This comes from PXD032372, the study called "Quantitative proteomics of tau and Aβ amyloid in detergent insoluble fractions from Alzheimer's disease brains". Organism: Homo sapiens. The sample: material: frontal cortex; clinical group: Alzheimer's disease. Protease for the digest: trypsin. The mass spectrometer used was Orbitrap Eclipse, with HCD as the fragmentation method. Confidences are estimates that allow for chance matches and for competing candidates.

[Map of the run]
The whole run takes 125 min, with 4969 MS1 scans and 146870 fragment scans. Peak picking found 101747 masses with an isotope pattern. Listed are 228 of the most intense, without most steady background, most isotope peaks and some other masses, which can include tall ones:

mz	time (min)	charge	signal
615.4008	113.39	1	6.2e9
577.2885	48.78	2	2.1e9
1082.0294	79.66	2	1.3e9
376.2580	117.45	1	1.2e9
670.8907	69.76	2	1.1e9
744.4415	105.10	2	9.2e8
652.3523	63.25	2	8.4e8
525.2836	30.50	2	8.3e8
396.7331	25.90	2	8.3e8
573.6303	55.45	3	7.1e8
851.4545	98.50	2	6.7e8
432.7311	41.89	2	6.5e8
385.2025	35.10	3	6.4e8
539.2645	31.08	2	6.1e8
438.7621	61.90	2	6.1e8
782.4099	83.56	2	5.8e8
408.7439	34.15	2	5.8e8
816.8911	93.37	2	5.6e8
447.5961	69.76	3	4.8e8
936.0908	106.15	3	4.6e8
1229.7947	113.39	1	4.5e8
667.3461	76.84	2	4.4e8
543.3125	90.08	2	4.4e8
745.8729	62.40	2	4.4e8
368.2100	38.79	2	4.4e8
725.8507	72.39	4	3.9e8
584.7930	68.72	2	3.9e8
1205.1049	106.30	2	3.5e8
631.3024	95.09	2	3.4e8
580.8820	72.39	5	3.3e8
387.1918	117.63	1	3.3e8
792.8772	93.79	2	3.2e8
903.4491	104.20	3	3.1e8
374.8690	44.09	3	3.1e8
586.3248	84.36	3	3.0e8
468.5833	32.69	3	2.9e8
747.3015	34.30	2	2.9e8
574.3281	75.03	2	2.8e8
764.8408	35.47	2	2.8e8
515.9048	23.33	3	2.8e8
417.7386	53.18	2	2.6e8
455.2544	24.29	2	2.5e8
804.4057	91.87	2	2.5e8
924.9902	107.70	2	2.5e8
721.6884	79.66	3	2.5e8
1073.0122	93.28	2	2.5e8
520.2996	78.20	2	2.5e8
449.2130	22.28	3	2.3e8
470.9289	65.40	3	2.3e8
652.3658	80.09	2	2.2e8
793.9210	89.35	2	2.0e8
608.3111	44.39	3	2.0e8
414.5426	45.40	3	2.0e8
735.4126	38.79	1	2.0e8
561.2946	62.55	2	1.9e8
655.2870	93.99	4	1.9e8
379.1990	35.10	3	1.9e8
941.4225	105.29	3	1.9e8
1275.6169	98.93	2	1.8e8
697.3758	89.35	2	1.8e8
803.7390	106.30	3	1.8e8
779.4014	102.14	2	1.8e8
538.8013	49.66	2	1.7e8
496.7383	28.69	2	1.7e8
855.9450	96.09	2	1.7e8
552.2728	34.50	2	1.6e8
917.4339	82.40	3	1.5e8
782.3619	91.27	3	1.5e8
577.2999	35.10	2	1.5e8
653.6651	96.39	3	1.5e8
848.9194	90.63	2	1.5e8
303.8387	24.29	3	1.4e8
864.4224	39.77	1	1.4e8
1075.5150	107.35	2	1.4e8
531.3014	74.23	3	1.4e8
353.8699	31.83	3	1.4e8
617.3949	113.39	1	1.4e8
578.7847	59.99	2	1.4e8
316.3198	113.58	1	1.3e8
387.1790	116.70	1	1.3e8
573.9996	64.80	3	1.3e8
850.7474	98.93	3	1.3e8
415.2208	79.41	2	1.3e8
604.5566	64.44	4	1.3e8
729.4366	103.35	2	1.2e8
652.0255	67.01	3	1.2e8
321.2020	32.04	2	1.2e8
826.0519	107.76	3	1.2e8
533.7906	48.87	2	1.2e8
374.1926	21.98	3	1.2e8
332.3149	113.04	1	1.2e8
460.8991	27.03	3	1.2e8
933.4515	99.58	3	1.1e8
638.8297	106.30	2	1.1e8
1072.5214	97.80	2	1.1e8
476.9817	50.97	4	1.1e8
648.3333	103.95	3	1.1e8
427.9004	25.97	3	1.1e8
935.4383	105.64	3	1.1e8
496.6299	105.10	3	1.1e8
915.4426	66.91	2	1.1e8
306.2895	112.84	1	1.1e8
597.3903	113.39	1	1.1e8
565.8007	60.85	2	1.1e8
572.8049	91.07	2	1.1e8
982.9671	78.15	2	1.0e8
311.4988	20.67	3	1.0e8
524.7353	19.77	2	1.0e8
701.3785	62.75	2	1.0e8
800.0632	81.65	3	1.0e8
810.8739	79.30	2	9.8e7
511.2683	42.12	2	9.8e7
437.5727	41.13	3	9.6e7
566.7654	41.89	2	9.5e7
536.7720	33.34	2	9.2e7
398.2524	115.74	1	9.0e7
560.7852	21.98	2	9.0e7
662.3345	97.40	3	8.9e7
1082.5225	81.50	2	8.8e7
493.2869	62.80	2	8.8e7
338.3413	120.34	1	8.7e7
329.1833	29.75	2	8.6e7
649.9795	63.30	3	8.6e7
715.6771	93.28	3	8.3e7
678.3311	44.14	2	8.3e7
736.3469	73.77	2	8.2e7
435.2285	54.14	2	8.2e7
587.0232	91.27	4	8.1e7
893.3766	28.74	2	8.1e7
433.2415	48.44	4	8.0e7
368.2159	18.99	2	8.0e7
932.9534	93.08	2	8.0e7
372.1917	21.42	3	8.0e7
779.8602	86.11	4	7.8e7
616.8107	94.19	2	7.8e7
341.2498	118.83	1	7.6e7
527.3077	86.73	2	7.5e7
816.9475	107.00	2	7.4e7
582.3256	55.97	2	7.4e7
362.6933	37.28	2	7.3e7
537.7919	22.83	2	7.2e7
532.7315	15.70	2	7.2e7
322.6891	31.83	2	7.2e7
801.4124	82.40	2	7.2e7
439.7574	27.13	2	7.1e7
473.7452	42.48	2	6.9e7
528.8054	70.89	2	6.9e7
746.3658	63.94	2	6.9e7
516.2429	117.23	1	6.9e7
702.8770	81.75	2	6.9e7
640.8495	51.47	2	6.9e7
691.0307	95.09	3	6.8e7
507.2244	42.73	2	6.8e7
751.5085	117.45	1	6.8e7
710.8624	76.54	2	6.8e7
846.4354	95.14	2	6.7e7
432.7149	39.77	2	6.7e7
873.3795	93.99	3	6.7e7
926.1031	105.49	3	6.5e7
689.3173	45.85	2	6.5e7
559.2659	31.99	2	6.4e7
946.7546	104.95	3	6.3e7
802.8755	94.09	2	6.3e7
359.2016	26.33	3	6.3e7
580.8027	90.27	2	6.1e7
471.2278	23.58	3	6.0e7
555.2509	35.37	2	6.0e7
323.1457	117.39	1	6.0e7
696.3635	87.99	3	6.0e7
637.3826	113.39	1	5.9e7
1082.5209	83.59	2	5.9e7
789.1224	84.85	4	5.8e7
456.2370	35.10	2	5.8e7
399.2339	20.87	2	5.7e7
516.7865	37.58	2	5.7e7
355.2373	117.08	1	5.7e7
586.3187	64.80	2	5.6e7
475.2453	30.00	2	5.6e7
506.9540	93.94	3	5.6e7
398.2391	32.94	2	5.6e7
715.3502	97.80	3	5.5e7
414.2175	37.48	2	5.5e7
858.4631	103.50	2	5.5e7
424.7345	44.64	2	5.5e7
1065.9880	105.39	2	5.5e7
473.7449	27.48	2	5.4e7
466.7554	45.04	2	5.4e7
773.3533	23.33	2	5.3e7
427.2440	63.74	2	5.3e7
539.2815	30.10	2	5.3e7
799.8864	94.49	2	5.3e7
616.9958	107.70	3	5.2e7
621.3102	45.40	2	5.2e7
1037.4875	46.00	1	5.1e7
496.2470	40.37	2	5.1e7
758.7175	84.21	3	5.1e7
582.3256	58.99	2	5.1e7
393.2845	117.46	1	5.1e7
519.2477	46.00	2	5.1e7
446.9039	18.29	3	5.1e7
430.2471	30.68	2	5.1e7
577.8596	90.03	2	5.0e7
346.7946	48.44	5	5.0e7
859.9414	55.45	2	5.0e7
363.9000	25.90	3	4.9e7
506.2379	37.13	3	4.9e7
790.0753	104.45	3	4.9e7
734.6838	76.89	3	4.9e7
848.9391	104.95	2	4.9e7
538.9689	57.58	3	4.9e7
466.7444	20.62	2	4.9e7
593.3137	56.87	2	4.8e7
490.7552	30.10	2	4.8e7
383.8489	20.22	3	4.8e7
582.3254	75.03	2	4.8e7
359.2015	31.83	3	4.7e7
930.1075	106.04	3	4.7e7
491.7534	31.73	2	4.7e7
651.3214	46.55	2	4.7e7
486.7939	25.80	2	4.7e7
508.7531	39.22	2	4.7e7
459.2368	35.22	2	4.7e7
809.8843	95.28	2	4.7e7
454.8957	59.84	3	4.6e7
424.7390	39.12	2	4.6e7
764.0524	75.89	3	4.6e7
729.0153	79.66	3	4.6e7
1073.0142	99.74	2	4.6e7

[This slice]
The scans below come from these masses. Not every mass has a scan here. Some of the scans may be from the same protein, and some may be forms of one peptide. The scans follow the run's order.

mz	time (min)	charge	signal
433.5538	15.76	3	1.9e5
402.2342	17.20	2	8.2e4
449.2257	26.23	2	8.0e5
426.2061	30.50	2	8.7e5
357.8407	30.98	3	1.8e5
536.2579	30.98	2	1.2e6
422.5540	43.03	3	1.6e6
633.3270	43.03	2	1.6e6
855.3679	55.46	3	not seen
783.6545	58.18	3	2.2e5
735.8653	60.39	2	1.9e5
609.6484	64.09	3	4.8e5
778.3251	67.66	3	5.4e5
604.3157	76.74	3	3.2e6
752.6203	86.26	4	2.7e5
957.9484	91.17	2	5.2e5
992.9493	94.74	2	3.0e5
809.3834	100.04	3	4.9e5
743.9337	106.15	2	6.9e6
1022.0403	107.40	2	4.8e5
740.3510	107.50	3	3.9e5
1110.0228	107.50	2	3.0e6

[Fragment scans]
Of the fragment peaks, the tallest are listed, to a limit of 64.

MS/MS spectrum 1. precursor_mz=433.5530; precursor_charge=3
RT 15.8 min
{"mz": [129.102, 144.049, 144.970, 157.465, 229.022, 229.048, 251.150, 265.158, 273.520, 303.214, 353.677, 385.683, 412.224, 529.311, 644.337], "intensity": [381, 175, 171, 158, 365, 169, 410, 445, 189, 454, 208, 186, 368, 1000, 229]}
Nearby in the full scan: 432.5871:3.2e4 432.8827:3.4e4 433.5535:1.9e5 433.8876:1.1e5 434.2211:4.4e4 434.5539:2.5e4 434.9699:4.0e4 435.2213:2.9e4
Best match: HLM[+15.9949]EKDPEKR
P(correct): 90%
Next best: none
Peak labels:
b2: 251.150
y4++: 265.158
y2: 303.214
b6++: 385.683
p-CH4SO+++: 412.224
y4: 529.311
y5: 644.337

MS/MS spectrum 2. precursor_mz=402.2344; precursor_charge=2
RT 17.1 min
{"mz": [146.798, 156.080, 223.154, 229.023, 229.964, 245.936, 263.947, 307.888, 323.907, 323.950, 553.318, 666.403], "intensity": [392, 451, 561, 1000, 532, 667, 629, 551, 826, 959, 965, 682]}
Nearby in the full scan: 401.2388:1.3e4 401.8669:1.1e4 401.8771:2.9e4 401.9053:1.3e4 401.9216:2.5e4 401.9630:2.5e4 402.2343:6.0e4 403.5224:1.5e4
Best match: HVHAALR
P(correct): 55%
Next best: none
Peak labels:
y6: 666.403

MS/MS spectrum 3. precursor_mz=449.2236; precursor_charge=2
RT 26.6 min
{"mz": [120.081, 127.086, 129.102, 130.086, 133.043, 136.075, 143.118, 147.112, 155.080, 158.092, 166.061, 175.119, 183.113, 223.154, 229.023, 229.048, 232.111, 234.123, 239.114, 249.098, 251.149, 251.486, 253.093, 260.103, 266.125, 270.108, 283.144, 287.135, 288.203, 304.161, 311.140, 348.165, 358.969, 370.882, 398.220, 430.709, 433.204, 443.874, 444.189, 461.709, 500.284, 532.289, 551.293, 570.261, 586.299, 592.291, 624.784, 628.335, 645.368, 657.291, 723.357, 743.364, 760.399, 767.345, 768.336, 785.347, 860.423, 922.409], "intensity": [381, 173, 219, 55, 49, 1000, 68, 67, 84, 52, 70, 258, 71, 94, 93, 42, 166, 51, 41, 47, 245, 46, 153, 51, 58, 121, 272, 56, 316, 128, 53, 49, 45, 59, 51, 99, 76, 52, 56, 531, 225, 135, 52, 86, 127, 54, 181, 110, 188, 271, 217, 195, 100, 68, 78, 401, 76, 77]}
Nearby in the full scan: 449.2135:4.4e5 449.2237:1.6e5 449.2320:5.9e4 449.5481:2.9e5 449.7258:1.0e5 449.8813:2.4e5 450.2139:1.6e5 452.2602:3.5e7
Best match: GPDQPDLR
P(correct): 99%
Next best: none
Peak labels:
a2: 127.086
b2: 155.080
y1-NH3: 158.092
y1: 175.119
b3: 270.108
y2: 288.203
y4: 500.284
y5: 628.335
y6: 743.364
Apparently also in the isolation window: YFLHQSHEER [z=3] - y2 304.161, b2 311.140, y3 433.204, y4 570.261, y5 657.291, y6 785.347, y7 922.409

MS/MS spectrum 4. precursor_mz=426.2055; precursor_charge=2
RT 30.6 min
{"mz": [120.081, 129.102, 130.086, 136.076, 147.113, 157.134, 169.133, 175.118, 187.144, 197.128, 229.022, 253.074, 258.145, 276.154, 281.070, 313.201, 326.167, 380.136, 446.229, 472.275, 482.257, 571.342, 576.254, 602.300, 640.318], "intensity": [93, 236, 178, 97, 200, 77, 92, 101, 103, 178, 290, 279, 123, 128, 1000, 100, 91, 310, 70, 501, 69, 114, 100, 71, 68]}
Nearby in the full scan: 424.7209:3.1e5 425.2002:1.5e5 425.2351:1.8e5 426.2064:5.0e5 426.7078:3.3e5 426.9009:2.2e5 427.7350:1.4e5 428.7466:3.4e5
Best match: C[+39.9949]HVPVEK
P(correct): 70%
Next best: none
Peak labels:
y1-H2O: 129.102
y1-NH3: 130.086
y1: 147.113
int. VP-CO: 169.133
int. VP: 197.128
a2: 253.074
y2-H2O: 258.145
y2: 276.154
b2: 281.070
int. PVE: 326.167
b3: 380.136
y4: 472.275
y5: 571.342
b5: 576.254

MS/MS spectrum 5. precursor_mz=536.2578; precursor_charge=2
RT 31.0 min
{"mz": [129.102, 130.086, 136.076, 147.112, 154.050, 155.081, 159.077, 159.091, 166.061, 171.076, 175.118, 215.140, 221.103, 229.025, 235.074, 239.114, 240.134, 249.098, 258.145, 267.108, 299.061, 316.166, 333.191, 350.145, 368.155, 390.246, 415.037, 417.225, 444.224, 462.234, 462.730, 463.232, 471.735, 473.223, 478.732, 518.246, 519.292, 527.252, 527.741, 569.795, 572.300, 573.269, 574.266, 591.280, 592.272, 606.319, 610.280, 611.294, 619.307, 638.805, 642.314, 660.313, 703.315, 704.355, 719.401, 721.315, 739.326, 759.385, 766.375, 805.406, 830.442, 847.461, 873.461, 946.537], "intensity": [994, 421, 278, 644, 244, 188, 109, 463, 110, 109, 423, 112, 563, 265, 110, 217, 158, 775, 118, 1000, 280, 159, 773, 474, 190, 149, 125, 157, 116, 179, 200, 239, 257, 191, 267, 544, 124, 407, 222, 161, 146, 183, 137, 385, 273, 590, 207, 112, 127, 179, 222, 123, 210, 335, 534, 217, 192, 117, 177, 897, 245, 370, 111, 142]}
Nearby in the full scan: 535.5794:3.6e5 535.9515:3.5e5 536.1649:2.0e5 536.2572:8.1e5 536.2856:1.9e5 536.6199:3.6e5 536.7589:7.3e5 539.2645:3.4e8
Best match: EHTIEEWK
P(correct): 99%
Next best: none
Peak labels:
y1-H2O: 129.102
y1-NH3: 130.086
y1: 147.112
imm W: 159.091
int. TI: 215.140
a2: 239.114
b2-H2O: 249.098
b2: 267.108
y2-NH3: 316.166
y2: 333.191
b3-H2O: 350.145
b3: 368.155
y3-H2O: 444.224
y3: 462.234
y7-H2O++: 462.730
b4-H2O: 463.232
y7++: 471.735
int. TIEE: 473.223
p-H2O++: 527.252
p-NH3++: 527.741
y4-H2O: 573.269
y4: 591.280
b5-H2O: 592.272
b5: 610.280
y5: 704.355
b6-H2O: 721.315
b6: 739.326
y6: 805.406

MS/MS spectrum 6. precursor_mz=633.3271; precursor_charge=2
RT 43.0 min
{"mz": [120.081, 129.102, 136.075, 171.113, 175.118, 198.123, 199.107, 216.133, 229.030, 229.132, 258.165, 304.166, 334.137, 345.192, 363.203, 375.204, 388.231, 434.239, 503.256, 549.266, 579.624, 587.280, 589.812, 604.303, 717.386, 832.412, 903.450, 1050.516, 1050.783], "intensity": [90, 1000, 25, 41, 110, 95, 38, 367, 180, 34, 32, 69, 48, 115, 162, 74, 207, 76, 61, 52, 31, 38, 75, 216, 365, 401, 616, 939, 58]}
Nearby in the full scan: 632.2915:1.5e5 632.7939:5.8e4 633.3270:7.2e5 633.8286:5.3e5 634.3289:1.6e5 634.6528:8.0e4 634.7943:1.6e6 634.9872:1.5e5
Best match: SKFADLTDAAAR
P(correct): 99%
Next best: none
Peak labels:
imm F: 120.081
y1: 175.118
b2-H2O: 198.123
b2-NH3: 199.107
b2: 216.133
y2-NH3: 229.132
int. FAD: 334.137
b3-H2O: 345.192
b3: 363.203
y4: 388.231
b4: 434.239
y5: 503.256
b5: 549.266
y6-NH3: 587.280
y11++: 589.812
y6: 604.303
y7: 717.386
y8: 832.412
y9: 903.450
y10: 1050.516

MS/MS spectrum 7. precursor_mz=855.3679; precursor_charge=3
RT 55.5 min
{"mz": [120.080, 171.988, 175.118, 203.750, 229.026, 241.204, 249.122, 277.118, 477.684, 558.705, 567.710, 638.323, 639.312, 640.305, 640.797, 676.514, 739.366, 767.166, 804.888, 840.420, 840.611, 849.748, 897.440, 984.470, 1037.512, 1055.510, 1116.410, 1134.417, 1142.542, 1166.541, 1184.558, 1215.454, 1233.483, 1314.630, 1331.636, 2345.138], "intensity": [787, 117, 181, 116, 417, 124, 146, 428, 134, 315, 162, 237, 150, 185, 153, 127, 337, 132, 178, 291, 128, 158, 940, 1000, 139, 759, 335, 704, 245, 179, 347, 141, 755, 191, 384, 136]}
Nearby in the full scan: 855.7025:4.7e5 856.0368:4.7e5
Best match: EAYHEGEC[+57.0215]SAVFEASGTTTQAYR
P(correct): 90%
Next best: none
Peak labels:
imm F: 120.080
y1: 175.118
int. FE-CO: 249.122
int. FE: 277.118
b10-H2O++: 558.705
b10++: 567.710
y5: 638.323
y6: 739.366
y7: 840.420
y8: 897.440
y9: 984.470
y10: 1055.510
b10-H2O: 1116.410
b10: 1134.417
y11-H2O: 1166.541
y11: 1184.558
b11: 1233.483

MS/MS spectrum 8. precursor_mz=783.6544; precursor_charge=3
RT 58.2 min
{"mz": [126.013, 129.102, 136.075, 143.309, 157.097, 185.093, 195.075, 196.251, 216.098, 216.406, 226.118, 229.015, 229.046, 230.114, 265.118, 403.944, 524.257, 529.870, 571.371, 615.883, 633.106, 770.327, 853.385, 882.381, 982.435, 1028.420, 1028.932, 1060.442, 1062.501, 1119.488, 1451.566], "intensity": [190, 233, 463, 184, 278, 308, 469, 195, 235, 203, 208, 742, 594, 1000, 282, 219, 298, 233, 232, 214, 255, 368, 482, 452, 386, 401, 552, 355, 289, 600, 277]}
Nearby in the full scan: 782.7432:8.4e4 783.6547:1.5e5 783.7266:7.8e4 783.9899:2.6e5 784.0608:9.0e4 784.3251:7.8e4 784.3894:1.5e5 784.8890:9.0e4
Best match: TQYEAM[+15.9949]ASSNMHEAEEWYR
P(correct): 70%
Next best: TQYEAMASSNM[+15.9949]HEAEEWYR (prob. 20%)
Localization is not certain.
Peak labels for the leading candidate:
imm Y: 136.075
b2: 230.114
y3: 524.257
y6: 853.385
y7: 982.435
y17++: 1060.442
y8: 1119.488

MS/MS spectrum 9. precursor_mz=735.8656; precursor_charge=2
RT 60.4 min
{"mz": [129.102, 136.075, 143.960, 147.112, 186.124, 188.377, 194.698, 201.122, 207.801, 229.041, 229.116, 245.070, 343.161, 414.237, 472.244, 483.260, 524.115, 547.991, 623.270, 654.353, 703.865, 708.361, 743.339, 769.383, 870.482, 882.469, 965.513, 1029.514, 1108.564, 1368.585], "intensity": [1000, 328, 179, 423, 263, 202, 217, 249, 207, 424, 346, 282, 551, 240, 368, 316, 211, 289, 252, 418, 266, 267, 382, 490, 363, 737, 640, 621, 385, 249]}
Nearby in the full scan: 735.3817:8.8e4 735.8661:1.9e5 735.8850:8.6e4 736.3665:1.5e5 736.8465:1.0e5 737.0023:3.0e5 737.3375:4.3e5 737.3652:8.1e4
Best match: LDNVM[+15.9949]LDAEGHIK
P(correct): 99%
Next best: none
Peak labels:
y1-H2O: 129.102
y1: 147.112
a2: 201.122
b2: 229.116
b3: 343.161
y6: 654.353
p-CH4SO++: 703.865
y7: 769.383
y8: 882.469
y9: 1029.514

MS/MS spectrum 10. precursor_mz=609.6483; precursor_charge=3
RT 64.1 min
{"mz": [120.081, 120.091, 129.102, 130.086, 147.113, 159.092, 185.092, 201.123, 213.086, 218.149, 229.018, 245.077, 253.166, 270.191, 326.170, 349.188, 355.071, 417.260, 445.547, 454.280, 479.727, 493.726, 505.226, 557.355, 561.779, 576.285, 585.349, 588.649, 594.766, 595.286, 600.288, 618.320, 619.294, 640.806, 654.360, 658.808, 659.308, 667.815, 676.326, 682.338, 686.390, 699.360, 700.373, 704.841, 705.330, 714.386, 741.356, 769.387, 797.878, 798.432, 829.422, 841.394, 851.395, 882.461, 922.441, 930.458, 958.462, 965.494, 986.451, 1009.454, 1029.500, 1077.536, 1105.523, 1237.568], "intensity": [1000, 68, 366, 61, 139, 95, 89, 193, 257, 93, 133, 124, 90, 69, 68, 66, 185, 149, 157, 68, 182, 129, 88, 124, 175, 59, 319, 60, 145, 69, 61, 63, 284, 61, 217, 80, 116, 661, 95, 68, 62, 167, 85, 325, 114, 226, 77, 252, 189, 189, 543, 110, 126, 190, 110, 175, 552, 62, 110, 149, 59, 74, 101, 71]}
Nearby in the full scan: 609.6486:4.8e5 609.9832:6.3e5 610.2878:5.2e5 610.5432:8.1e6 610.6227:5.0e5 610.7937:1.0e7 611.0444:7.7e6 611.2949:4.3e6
Against scan 9, the neutral mass is about 356.21 Da heavier. The peaks in common include scan 9's y1, y6, y7, y8 and y9. Shifted by that mass: that scan's b3 to 699.360 (b6 here).
Best match: DLKLDNVM[+15.9949]LDAEGHIK
P(correct): 90%
Next best: none
Peak labels:
y1-H2O: 129.102
y1-NH3: 130.086
y1: 147.113
a2: 201.123
y4: 454.280
y6: 654.360
b6-NH3: 682.338
b6: 699.360
y7: 769.387
b7: 798.432
y8: 882.461
y9: 1029.500
Apparently also in the isolation window: LRFPAEDEFPDLSAHNNHMAK [z=4] - y2 218.149, b2 270.191, y3 349.188, b3 417.260, b5 585.349, y5 600.288, b7 829.422, y7 851.395, b8 958.462, b9 1105.523, y11 1237.568

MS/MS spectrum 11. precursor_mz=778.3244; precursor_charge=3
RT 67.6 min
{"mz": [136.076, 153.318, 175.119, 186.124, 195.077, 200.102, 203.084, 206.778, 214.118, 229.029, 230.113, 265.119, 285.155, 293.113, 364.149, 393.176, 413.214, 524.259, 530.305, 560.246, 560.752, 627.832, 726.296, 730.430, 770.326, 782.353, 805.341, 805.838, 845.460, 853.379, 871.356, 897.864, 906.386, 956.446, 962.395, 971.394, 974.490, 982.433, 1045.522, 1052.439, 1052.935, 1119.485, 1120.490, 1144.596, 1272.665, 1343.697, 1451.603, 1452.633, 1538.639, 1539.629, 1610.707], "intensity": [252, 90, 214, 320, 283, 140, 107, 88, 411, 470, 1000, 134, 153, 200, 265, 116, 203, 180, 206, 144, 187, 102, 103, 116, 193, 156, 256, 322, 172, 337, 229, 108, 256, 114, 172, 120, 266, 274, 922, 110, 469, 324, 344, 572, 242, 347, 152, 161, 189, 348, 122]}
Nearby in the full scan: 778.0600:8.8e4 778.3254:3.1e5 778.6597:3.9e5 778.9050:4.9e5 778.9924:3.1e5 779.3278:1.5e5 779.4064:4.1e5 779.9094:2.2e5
Best match: TQYEAMASSNMHEAEEWYR
P(correct): 99%
Next best: none
Peak labels:
imm Y: 136.076
y1: 175.119
b2: 230.113
int. YEA: 364.149
b3: 393.176
y3: 524.259
y8++: 560.246
y8++ isotope: 560.752
y11++: 726.296
y5: 782.353
y13++: 805.341
y13++ isotope: 805.838
y6: 853.379
y15-NH3++: 897.864
y15++: 906.386
y16-NH3++: 962.395
y7: 982.433
y17++: 1052.439
y8: 1119.485
y8 isotope: 1120.490
y11: 1451.603
y12: 1538.639
y12 isotope: 1539.629

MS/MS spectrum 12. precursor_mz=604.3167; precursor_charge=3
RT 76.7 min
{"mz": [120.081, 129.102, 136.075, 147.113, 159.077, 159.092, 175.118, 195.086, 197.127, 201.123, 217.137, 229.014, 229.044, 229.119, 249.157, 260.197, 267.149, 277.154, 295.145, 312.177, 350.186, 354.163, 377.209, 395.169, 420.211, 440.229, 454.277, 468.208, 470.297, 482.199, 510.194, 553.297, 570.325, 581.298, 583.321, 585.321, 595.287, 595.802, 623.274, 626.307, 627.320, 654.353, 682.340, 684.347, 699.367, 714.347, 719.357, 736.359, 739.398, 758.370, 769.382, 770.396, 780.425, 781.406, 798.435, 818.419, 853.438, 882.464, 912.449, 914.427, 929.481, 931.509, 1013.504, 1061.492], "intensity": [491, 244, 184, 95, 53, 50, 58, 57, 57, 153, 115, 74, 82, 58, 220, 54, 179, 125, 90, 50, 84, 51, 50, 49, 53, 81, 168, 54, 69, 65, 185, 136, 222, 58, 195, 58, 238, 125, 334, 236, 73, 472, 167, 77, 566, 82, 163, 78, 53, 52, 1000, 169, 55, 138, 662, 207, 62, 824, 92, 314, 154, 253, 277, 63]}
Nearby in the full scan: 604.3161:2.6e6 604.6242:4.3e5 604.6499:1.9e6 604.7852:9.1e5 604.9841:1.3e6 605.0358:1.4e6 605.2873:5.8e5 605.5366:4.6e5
Relative to scan 10, this peptide measures about 15.99 Da lighter. Recurring here: that scan's b6, b7, y1, y4, y6, y7 and y8. Moved by the same mass: that scan's y9 to 1013.504.
Best match: DLKLDNVMLDAEGHIK
P(correct): 99%
Next best: none
Peak labels:
y1-H2O: 129.102
y1: 147.113
int. GH: 195.086
a2: 201.123
b2: 229.119
y2: 260.197
b6++: 350.186
int. AEGH: 395.169
y4: 454.277
b4: 470.297
y5: 583.321
b5: 585.321
y6: 654.353
b6-NH3: 682.340
b6: 699.367
y13-NH3++: 719.357
y7: 769.382
b7-H2O: 780.425
b7-NH3: 781.406
b7: 798.435
y8: 882.464
b8-NH3: 912.449
b8: 929.481
y9: 1013.504

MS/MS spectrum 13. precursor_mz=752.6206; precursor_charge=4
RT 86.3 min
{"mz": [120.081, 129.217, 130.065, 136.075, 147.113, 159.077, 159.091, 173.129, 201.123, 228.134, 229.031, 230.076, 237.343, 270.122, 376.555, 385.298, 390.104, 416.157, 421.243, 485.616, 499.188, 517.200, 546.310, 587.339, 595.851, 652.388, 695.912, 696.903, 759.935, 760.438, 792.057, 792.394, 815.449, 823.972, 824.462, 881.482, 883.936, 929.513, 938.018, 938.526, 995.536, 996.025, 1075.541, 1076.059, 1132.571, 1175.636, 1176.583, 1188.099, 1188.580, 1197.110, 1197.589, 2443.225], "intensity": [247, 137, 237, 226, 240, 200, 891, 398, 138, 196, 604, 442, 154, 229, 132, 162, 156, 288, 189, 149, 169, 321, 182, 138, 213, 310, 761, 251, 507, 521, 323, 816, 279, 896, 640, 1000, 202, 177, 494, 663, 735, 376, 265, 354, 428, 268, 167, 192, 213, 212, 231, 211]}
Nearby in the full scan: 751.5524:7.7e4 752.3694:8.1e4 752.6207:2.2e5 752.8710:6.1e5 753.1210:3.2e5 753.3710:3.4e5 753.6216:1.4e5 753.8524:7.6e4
Best match: NDWTVQNC[+57.0215]DLDQQSIVHIVQRPWR
P(correct): 99%
Next best: none
Peak labels:
imm W: 159.091
int. TV-CO: 173.129
int. TV: 201.123
int. VQ: 228.134
b2: 230.076
int. NC[+57.0215]D: 390.104
b3: 416.157
y6++: 421.243
b4-H2O: 499.188
b4: 517.200
y8++: 546.310
y9-NH3++: 587.339
y9++: 595.851
y10++: 652.388
y11++: 695.912
y12++: 759.935
y12++ isotope: 760.438
y13-NH3++: 815.449
y13++: 823.972
y6-NH3: 824.462
y14++: 881.482
y15-NH3++: 929.513
y15++: 938.018
y15++ isotope: 938.526
y16++: 995.536
y17++: 1075.541
y18++: 1132.571
y19-NH3++: 1188.099

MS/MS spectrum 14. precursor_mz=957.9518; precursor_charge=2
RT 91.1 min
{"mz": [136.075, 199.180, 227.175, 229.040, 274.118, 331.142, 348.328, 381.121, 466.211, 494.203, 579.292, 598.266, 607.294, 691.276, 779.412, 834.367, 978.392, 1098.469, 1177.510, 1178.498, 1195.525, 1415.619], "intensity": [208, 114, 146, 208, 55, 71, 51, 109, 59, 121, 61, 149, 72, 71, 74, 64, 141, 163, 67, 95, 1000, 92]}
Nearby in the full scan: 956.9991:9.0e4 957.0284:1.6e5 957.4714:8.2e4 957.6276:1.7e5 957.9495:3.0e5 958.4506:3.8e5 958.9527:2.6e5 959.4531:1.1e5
Best match: ILLC[+57.0215]GYPPFYDENDAK
P(correct): 90%
Next best: none
Peak labels:
imm Y: 136.075
a2: 199.180
b2: 227.175
int. LC[+57.0215]G: 331.142
int. C[+57.0215]GY: 381.121
int. LC[+57.0215]GY: 494.203
y10++: 598.266
y9: 1098.469
y10-H2O: 1177.510
y10-NH3: 1178.498
y10: 1195.525
y12: 1415.619

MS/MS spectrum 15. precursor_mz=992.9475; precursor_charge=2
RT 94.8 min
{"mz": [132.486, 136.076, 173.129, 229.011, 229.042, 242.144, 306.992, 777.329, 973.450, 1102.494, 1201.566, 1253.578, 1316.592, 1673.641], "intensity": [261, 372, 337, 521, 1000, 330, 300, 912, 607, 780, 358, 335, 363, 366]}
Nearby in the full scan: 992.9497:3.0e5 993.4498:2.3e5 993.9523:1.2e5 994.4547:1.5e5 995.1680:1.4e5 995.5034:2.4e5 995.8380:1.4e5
Best match: FNSSHGFPVEVDSDTSIF
P(correct): 90%
Next best: none
Peak labels:
b7: 777.329
b9: 973.450
b10: 1102.494
b11: 1201.566
b12: 1316.592

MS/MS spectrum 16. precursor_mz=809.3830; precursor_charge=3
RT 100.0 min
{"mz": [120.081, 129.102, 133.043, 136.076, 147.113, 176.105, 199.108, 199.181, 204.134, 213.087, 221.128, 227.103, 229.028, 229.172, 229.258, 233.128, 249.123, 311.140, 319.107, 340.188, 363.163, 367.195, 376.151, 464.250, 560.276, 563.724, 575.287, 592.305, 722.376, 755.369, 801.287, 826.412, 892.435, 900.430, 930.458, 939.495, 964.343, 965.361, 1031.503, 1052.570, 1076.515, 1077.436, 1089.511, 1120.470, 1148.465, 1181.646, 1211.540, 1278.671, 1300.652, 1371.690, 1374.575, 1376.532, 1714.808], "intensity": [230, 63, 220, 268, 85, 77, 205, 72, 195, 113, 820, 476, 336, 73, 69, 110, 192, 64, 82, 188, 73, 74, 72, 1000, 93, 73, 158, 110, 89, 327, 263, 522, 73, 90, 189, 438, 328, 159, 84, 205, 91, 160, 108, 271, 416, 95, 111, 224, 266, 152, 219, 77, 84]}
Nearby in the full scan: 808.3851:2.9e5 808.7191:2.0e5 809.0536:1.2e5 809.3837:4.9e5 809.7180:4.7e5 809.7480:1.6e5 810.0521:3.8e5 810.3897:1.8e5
Best match: TFC[+57.0215]GTPDYIAPEIIAYQPYGK with a sodium ion in place of a proton (+21.982 Da) (unlocalised)
P(correct): 90%
Next best: none
Peak labels:
imm F: 120.081
y1-H2O: 129.102
imm C(cam): 133.043
imm Y: 136.076
y1: 147.113
int. TP: 199.108
y2: 204.134
a2: 221.128
int. PE: 227.103
b2: 249.123
int. C[+57.0215]GT: 319.107
int. PEI: 340.188
int. AYQ: 363.163
y3: 367.195
y4: 464.250
y5-NH3: 575.287
y5: 592.305
y6: 755.369
b7: 801.287
y7: 826.412
y16++: 930.458
y8: 939.495
b8: 964.343
y9: 1052.570
b9: 1077.436
y19++: 1089.511
a10: 1120.470
b10: 1148.465
y11: 1278.671
b12: 1374.575

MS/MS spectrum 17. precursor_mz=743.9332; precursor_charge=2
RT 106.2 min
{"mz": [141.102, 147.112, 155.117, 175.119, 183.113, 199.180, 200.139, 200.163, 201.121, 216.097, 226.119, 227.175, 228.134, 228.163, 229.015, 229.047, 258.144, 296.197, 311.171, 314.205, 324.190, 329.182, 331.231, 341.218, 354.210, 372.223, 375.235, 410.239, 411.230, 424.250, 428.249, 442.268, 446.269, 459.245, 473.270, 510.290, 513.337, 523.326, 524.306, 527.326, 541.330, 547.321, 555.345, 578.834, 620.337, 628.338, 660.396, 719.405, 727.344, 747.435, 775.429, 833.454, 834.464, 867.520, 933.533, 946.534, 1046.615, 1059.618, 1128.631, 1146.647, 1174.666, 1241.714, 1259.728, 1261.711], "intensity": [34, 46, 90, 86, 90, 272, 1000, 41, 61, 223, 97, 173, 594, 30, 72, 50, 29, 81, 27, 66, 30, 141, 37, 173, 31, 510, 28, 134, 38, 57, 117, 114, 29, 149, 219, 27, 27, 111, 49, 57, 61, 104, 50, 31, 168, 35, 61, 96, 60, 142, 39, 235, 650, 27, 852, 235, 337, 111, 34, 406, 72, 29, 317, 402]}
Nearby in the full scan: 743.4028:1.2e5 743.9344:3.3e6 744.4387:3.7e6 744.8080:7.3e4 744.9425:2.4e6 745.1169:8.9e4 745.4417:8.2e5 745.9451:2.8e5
Best match: NIISLLNVFTPQK
P(correct): 99%
Next best: none
Peak labels:
y1: 147.112
int. IS-H2O: 183.113
a2: 200.139
int. IS: 201.121
int. PQ: 226.119
b2: 228.134
y2-NH3: 258.144
b3-NH3: 324.190
b3: 341.218
y3-H2O: 354.210
y3: 372.223
b4-H2O: 410.239
b4: 428.249
y4: 473.270
a5: 513.337
b5-H2O: 523.326
b5-NH3: 524.306
b5: 541.330
y5: 620.337
y6: 719.405
y7: 833.454
b8: 867.520
y8: 946.534
y9: 1059.618
y10-H2O: 1128.631
y10: 1146.647
y11-H2O: 1241.714
y11: 1259.728
Apparently also in the isolation window: LISQIVSSITASLR [z=2] - y1 175.119, b2 227.175, b3 314.205, y3 375.235, b4 442.268, y4 446.269, y5 547.321, b5 555.345, y7 747.435, y8 834.464, y9 933.533, y10 1046.615, y12 1261.711

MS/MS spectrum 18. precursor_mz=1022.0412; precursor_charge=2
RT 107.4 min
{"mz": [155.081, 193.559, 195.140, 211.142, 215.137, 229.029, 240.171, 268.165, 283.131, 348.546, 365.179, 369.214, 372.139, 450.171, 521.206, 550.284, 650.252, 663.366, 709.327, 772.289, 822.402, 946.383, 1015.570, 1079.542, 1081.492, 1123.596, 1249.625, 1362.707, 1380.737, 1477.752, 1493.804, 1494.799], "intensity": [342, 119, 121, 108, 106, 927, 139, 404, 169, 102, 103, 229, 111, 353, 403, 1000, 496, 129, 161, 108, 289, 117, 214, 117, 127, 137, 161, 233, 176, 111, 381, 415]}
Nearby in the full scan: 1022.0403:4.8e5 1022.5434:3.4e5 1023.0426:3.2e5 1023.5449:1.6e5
Best match: HNTDAGLLTTVGSLLPGITY
P(correct): 90%
Next best: none
Peak labels:
int. PG: 155.081
int. LPG: 268.165
y2: 283.131
int. PGIT: 369.214
b4-H2O: 450.171
b5-H2O: 521.206
y5: 550.284
y6: 663.366
b7: 709.327
b8: 822.402
b11: 1123.596
b13-H2O: 1249.625
b14-H2O: 1362.707
b14: 1380.737
b15: 1493.804
b15 isotope: 1494.799

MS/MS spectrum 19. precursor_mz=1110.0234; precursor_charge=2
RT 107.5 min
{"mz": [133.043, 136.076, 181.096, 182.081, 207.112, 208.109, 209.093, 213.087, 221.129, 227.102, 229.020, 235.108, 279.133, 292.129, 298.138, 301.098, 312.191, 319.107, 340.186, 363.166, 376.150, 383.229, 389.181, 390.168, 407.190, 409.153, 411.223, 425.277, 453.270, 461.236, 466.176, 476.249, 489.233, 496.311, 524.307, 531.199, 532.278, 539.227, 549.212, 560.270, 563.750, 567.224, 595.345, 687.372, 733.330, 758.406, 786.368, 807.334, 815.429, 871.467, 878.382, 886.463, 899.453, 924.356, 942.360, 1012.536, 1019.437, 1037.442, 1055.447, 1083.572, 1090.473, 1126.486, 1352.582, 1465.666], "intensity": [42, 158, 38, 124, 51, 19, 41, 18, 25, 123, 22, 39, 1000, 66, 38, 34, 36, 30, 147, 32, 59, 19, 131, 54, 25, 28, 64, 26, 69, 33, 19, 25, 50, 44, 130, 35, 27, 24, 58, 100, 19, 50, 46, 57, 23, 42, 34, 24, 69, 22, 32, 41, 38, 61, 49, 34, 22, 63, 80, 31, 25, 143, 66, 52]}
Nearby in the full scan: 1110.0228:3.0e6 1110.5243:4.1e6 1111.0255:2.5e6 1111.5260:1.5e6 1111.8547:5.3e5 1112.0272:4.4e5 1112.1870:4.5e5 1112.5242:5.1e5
Best match: TFC[+57.0215]GTPDYIAPEIIAYQPY
P(correct): 99%
Next best: none
Peak labels:
imm C(cam): 133.043
imm Y: 136.076
y1: 182.081
int. AY-CO: 207.112
int. PE-H2O: 209.093
int. PD: 213.087
a2: 221.129
int. PE: 227.102
int. AY: 235.108
y2: 279.133
int. YQ: 292.129
int. APE: 298.138
int. C[+57.0215]GT-H2O: 301.098
int. C[+57.0215]GT: 319.107
int. PEI: 340.186
int. AYQ: 363.166
int. PDY: 376.150
y3-H2O: 389.181
y3-NH3: 390.168
y3: 407.190
b3: 409.153
int. IAPE: 411.223
int. PEII: 453.270
b4: 466.176
int. IAYQ: 476.249
int. PDYI: 489.233
int. PEIIA: 524.307
a5: 539.227
b5-H2O: 549.212
int. PDYIA: 560.270
b5: 567.224
int. PEIIAY: 687.372
b8-H2O: 924.356
b8: 942.360
b9-H2O: 1037.442
b9: 1055.447
b10: 1126.486
b12: 1352.582
b13: 1465.666

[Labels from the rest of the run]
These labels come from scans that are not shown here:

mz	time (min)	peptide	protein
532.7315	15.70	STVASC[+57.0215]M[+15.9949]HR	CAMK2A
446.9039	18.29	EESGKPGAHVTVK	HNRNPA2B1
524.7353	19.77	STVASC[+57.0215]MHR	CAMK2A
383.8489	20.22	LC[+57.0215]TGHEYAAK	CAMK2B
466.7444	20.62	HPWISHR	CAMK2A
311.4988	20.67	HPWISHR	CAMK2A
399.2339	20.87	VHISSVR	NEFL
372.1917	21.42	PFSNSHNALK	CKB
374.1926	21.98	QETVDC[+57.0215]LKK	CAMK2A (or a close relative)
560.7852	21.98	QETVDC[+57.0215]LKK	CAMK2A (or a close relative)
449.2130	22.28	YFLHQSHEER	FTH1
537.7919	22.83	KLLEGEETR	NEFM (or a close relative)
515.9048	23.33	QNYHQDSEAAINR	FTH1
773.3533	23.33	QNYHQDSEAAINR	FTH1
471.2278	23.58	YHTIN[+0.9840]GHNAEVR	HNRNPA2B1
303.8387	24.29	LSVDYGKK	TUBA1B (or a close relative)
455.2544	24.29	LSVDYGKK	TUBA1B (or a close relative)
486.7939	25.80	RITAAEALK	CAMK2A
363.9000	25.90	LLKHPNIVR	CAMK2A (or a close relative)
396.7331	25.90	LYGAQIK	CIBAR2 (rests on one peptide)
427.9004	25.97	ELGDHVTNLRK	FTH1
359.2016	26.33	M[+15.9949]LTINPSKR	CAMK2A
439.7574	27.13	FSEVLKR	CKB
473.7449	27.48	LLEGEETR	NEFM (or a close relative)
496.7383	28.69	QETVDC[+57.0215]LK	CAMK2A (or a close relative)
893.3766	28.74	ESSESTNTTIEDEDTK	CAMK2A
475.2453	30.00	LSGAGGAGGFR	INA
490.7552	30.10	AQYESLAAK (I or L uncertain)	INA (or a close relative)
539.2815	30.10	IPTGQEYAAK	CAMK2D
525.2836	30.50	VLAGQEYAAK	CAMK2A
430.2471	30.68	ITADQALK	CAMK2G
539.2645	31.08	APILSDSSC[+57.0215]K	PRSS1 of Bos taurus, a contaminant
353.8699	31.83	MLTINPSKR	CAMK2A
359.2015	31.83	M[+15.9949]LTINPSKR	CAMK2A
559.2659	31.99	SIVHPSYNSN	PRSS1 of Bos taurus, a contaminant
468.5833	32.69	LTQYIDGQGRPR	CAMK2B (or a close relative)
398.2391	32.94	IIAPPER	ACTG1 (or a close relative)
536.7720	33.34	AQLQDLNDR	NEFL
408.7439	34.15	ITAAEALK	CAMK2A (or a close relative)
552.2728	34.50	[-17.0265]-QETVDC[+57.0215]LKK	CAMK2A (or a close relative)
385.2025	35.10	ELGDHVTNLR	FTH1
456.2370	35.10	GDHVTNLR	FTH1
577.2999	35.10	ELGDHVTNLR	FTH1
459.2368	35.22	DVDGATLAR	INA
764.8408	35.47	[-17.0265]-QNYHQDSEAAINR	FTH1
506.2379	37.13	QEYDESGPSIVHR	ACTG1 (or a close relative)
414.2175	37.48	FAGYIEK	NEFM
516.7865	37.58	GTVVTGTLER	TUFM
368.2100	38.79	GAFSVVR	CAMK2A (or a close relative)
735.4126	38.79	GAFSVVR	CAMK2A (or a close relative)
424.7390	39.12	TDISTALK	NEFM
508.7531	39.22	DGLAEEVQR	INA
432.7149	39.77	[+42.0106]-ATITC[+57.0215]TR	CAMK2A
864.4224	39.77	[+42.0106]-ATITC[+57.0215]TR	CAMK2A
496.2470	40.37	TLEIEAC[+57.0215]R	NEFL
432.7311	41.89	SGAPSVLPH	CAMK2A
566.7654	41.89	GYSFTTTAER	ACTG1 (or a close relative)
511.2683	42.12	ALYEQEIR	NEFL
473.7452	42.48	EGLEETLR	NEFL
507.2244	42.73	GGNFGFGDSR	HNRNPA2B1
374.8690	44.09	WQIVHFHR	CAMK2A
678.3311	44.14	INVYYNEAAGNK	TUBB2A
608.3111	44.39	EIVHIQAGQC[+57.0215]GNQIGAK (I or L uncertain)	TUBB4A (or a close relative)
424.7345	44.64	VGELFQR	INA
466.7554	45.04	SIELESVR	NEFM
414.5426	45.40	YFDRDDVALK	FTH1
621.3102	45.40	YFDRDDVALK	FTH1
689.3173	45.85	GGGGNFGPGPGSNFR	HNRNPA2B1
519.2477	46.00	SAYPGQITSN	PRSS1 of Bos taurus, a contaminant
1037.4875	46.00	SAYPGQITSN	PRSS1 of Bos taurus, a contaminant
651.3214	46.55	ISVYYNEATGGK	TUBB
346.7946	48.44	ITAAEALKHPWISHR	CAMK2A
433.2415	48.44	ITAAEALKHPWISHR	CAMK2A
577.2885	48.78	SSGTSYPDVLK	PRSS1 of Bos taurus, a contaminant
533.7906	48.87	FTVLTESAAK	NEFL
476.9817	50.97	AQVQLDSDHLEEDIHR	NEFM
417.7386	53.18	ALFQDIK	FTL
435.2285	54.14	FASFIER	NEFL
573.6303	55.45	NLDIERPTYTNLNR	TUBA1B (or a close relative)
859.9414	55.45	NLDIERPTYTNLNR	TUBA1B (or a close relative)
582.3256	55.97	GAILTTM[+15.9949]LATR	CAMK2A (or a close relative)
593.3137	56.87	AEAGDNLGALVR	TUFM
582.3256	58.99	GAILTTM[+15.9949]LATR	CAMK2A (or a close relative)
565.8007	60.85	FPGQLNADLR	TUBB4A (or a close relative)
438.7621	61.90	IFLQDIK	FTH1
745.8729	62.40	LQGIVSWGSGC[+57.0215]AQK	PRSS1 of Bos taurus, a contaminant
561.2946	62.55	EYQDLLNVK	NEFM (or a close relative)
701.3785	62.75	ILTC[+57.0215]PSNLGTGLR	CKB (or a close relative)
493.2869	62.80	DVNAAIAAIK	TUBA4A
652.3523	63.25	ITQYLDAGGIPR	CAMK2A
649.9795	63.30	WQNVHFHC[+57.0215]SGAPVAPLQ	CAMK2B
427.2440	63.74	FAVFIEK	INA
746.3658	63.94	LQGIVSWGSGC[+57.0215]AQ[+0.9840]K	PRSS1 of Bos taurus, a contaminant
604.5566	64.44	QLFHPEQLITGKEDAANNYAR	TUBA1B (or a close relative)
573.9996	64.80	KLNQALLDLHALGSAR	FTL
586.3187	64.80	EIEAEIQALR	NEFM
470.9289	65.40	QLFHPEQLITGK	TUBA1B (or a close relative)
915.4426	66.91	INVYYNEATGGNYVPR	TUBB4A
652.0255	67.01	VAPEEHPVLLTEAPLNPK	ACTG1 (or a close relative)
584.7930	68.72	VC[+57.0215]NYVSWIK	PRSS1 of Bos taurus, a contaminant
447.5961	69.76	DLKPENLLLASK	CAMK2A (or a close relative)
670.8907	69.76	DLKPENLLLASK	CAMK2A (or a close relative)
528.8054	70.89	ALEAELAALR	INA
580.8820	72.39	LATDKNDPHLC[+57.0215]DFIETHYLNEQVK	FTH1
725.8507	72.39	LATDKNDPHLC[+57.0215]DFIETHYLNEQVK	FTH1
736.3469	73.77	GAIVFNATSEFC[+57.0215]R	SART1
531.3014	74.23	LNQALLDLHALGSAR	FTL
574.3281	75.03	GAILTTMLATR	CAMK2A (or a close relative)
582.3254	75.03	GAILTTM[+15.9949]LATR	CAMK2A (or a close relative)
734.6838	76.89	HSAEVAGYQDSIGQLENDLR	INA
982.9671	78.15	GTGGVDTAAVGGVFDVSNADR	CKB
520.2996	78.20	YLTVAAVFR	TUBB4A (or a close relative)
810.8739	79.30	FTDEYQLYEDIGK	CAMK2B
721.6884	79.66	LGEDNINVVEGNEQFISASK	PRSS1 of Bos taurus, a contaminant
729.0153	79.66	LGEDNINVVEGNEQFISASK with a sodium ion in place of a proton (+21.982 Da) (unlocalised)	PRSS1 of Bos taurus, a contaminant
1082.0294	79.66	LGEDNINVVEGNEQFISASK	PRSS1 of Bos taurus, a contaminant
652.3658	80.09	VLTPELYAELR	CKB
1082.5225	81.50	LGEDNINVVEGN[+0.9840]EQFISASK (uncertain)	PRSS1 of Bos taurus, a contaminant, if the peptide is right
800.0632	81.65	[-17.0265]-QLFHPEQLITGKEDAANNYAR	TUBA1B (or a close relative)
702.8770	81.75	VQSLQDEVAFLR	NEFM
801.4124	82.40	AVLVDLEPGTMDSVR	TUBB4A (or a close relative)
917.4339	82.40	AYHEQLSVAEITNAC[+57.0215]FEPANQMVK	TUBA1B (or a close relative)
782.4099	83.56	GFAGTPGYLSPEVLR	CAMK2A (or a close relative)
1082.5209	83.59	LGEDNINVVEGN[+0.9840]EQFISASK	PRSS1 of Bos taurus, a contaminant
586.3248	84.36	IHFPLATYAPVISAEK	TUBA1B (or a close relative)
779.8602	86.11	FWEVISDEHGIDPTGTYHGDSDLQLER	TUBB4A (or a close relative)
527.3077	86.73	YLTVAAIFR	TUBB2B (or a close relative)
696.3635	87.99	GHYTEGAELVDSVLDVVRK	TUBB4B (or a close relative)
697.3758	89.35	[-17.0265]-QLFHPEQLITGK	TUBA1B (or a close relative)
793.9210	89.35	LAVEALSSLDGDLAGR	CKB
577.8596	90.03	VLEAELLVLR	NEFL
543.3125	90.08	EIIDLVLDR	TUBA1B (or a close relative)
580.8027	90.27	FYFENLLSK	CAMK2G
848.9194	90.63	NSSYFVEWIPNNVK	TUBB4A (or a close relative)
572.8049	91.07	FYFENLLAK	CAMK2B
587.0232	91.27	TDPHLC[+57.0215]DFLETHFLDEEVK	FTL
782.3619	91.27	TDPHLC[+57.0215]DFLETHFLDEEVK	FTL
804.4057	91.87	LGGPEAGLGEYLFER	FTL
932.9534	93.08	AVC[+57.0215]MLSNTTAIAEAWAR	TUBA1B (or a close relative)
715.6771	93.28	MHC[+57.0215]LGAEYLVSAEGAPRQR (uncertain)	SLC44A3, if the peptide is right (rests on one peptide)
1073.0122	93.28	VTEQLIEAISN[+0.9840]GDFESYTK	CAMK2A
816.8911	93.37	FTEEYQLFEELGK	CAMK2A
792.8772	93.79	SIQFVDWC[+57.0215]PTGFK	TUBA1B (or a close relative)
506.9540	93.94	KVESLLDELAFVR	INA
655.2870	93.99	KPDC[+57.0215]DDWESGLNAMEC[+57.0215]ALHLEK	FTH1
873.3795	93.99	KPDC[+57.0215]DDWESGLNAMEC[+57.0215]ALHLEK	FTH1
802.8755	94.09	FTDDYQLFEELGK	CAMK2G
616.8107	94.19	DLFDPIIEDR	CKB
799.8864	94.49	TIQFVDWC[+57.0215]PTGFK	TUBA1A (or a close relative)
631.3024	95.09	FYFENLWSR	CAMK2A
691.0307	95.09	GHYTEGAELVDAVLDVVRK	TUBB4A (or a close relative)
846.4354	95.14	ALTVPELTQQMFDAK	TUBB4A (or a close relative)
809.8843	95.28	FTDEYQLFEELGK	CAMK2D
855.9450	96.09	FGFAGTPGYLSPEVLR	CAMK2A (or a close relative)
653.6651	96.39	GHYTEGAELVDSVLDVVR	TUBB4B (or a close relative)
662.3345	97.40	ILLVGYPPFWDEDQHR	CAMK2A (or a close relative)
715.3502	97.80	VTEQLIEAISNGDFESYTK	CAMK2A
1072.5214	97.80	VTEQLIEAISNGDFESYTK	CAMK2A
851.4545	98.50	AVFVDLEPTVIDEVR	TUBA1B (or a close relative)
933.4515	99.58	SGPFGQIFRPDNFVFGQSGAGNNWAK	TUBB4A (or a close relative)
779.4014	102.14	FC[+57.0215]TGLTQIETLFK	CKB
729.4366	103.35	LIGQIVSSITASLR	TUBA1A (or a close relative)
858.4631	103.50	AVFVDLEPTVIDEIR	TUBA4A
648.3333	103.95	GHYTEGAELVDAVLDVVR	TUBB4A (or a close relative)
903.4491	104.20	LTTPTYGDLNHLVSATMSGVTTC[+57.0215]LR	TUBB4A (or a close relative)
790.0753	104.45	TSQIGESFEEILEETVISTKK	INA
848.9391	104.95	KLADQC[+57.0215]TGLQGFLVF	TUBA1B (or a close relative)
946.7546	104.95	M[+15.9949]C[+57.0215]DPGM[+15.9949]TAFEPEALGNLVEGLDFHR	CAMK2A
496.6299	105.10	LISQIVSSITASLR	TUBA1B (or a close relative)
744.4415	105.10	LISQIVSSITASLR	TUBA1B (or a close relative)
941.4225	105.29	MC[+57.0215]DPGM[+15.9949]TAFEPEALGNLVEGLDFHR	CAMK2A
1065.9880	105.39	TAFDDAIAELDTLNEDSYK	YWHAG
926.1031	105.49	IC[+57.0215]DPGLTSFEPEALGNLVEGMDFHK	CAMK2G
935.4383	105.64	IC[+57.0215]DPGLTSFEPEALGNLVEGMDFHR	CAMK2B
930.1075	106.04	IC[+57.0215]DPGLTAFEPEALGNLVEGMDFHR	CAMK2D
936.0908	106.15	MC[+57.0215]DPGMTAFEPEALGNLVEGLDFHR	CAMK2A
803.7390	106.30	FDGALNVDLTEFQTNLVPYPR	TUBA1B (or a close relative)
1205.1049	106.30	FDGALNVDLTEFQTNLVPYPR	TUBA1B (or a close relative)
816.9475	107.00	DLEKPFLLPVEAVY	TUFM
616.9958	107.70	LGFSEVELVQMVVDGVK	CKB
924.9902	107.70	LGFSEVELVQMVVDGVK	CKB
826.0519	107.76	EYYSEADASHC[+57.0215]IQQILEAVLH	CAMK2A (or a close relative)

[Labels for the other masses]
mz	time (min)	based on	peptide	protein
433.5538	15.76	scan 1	HLM[+15.9949]EKDPEKR	CAMK1
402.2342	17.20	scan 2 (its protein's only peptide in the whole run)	HVHAALR (uncertain)	RASL10B, if the peptide is right (rests on one peptide)
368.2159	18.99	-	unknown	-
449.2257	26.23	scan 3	GPDQPDLR	IGHMBP2
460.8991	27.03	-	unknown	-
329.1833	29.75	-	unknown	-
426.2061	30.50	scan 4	C[+39.9949]HVPVEK (uncertain)	PRKN, if the peptide is right
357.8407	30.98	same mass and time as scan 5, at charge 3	EHTIEEWK	MAPK10 (or a close relative)
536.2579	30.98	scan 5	EHTIEEWK	MAPK10 (or a close relative)
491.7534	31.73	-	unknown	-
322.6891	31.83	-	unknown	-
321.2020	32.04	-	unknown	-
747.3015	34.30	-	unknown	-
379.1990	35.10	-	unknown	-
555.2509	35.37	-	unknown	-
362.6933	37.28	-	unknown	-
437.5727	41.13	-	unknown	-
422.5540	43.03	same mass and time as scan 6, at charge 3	SKFADLTDAAAR	GFAP
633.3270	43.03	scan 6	SKFADLTDAAAR	GFAP
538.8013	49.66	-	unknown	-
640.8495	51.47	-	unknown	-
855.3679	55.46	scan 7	EAYHEGEC[+57.0215]SAVFEASGTTTQAYR	PRKN
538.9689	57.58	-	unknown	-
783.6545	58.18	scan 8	TQYEAM[+15.9949]ASSNMHEAEEWYR (site uncertain)	GFAP
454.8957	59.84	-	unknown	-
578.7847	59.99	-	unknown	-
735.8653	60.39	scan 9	LDNVM[+15.9949]LDAEGHIK	PRKCG
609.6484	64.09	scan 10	DLKLDNVM[+15.9949]LDAEGHIK	PRKCG
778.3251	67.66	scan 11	TQYEAMASSNMHEAEEWYR	GFAP
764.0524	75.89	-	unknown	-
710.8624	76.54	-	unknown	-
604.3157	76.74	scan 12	DLKLDNVMLDAEGHIK	PRKCG
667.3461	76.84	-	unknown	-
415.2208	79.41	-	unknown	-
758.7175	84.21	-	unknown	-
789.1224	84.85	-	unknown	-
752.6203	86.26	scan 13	NDWTVQNC[+57.0215]DLDQQSIVHIVQRPWR	PRKN
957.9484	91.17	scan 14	ILLC[+57.0215]GYPPFYDENDAK	CAMK1
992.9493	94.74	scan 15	FNSSHGFPVEVDSDTSIF	PRKN
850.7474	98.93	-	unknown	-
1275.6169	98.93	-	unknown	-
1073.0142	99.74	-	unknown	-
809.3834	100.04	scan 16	TFC[+57.0215]GTPDYIAPEIIAYQPYGK and a sodium ion in place of a proton (+21.982 Da), position not fixed by the fragments	PRKCG (or a close relative)
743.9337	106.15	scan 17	NIISLLNVFTPQK	MAPK10 (or a close relative)
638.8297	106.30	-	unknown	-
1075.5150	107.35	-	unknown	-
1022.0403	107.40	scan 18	HNTDAGLLTTVGSLLPGITY	PTPRF
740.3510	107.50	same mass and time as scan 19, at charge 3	TFC[+57.0215]GTPDYIAPEIIAYQPY	PRKCG (or a close relative)
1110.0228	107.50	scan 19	TFC[+57.0215]GTPDYIAPEIIAYQPY	PRKCG (or a close relative)
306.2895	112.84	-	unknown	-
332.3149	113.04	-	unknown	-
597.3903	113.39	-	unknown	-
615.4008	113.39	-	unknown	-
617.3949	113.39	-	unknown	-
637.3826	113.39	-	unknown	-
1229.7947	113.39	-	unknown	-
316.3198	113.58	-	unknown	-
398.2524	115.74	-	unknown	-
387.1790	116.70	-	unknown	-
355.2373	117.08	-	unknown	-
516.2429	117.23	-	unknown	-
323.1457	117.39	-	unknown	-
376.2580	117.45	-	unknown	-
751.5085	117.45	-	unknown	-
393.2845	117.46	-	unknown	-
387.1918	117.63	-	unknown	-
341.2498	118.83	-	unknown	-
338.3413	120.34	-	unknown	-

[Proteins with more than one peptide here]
- Scans 1 and 14: 2 peptides of Calcium/calmodulin-dependent protein kinase type 1 (CAMK1, Q14012). These scans cover residues 210-225 and 255-264 of its 370 residues.
- Scans 5 and 17: 2 peptides of Mitogen-activated protein kinase 10 (MAPK10, P53779). These scans cover residues 122-134 and 384-391 of its 464 residues. Each could also come from a close relative.
- Scans 6, 8 and 11: 2 peptides of Glial fibrillary acidic protein (GFAP, P14136). These scans cover residues 240-270 of its 432 residues.
- Scans 7, 13 and 15: 3 peptides of E3 ubiquitin-protein ligase parkin (PRKN, O60260). These scans cover residues 7-24, 52-75 and 370-392 of its 465 residues. Scan 4 may belong here too.
- Scans 9, 10, 12, 16 and 19: 4 peptides of Protein kinase C gamma type (PRKCG, P05129). These scans cover residues 480-495 and 514-534 of its 697 residues. 2 of the peptides could also come from a close relative.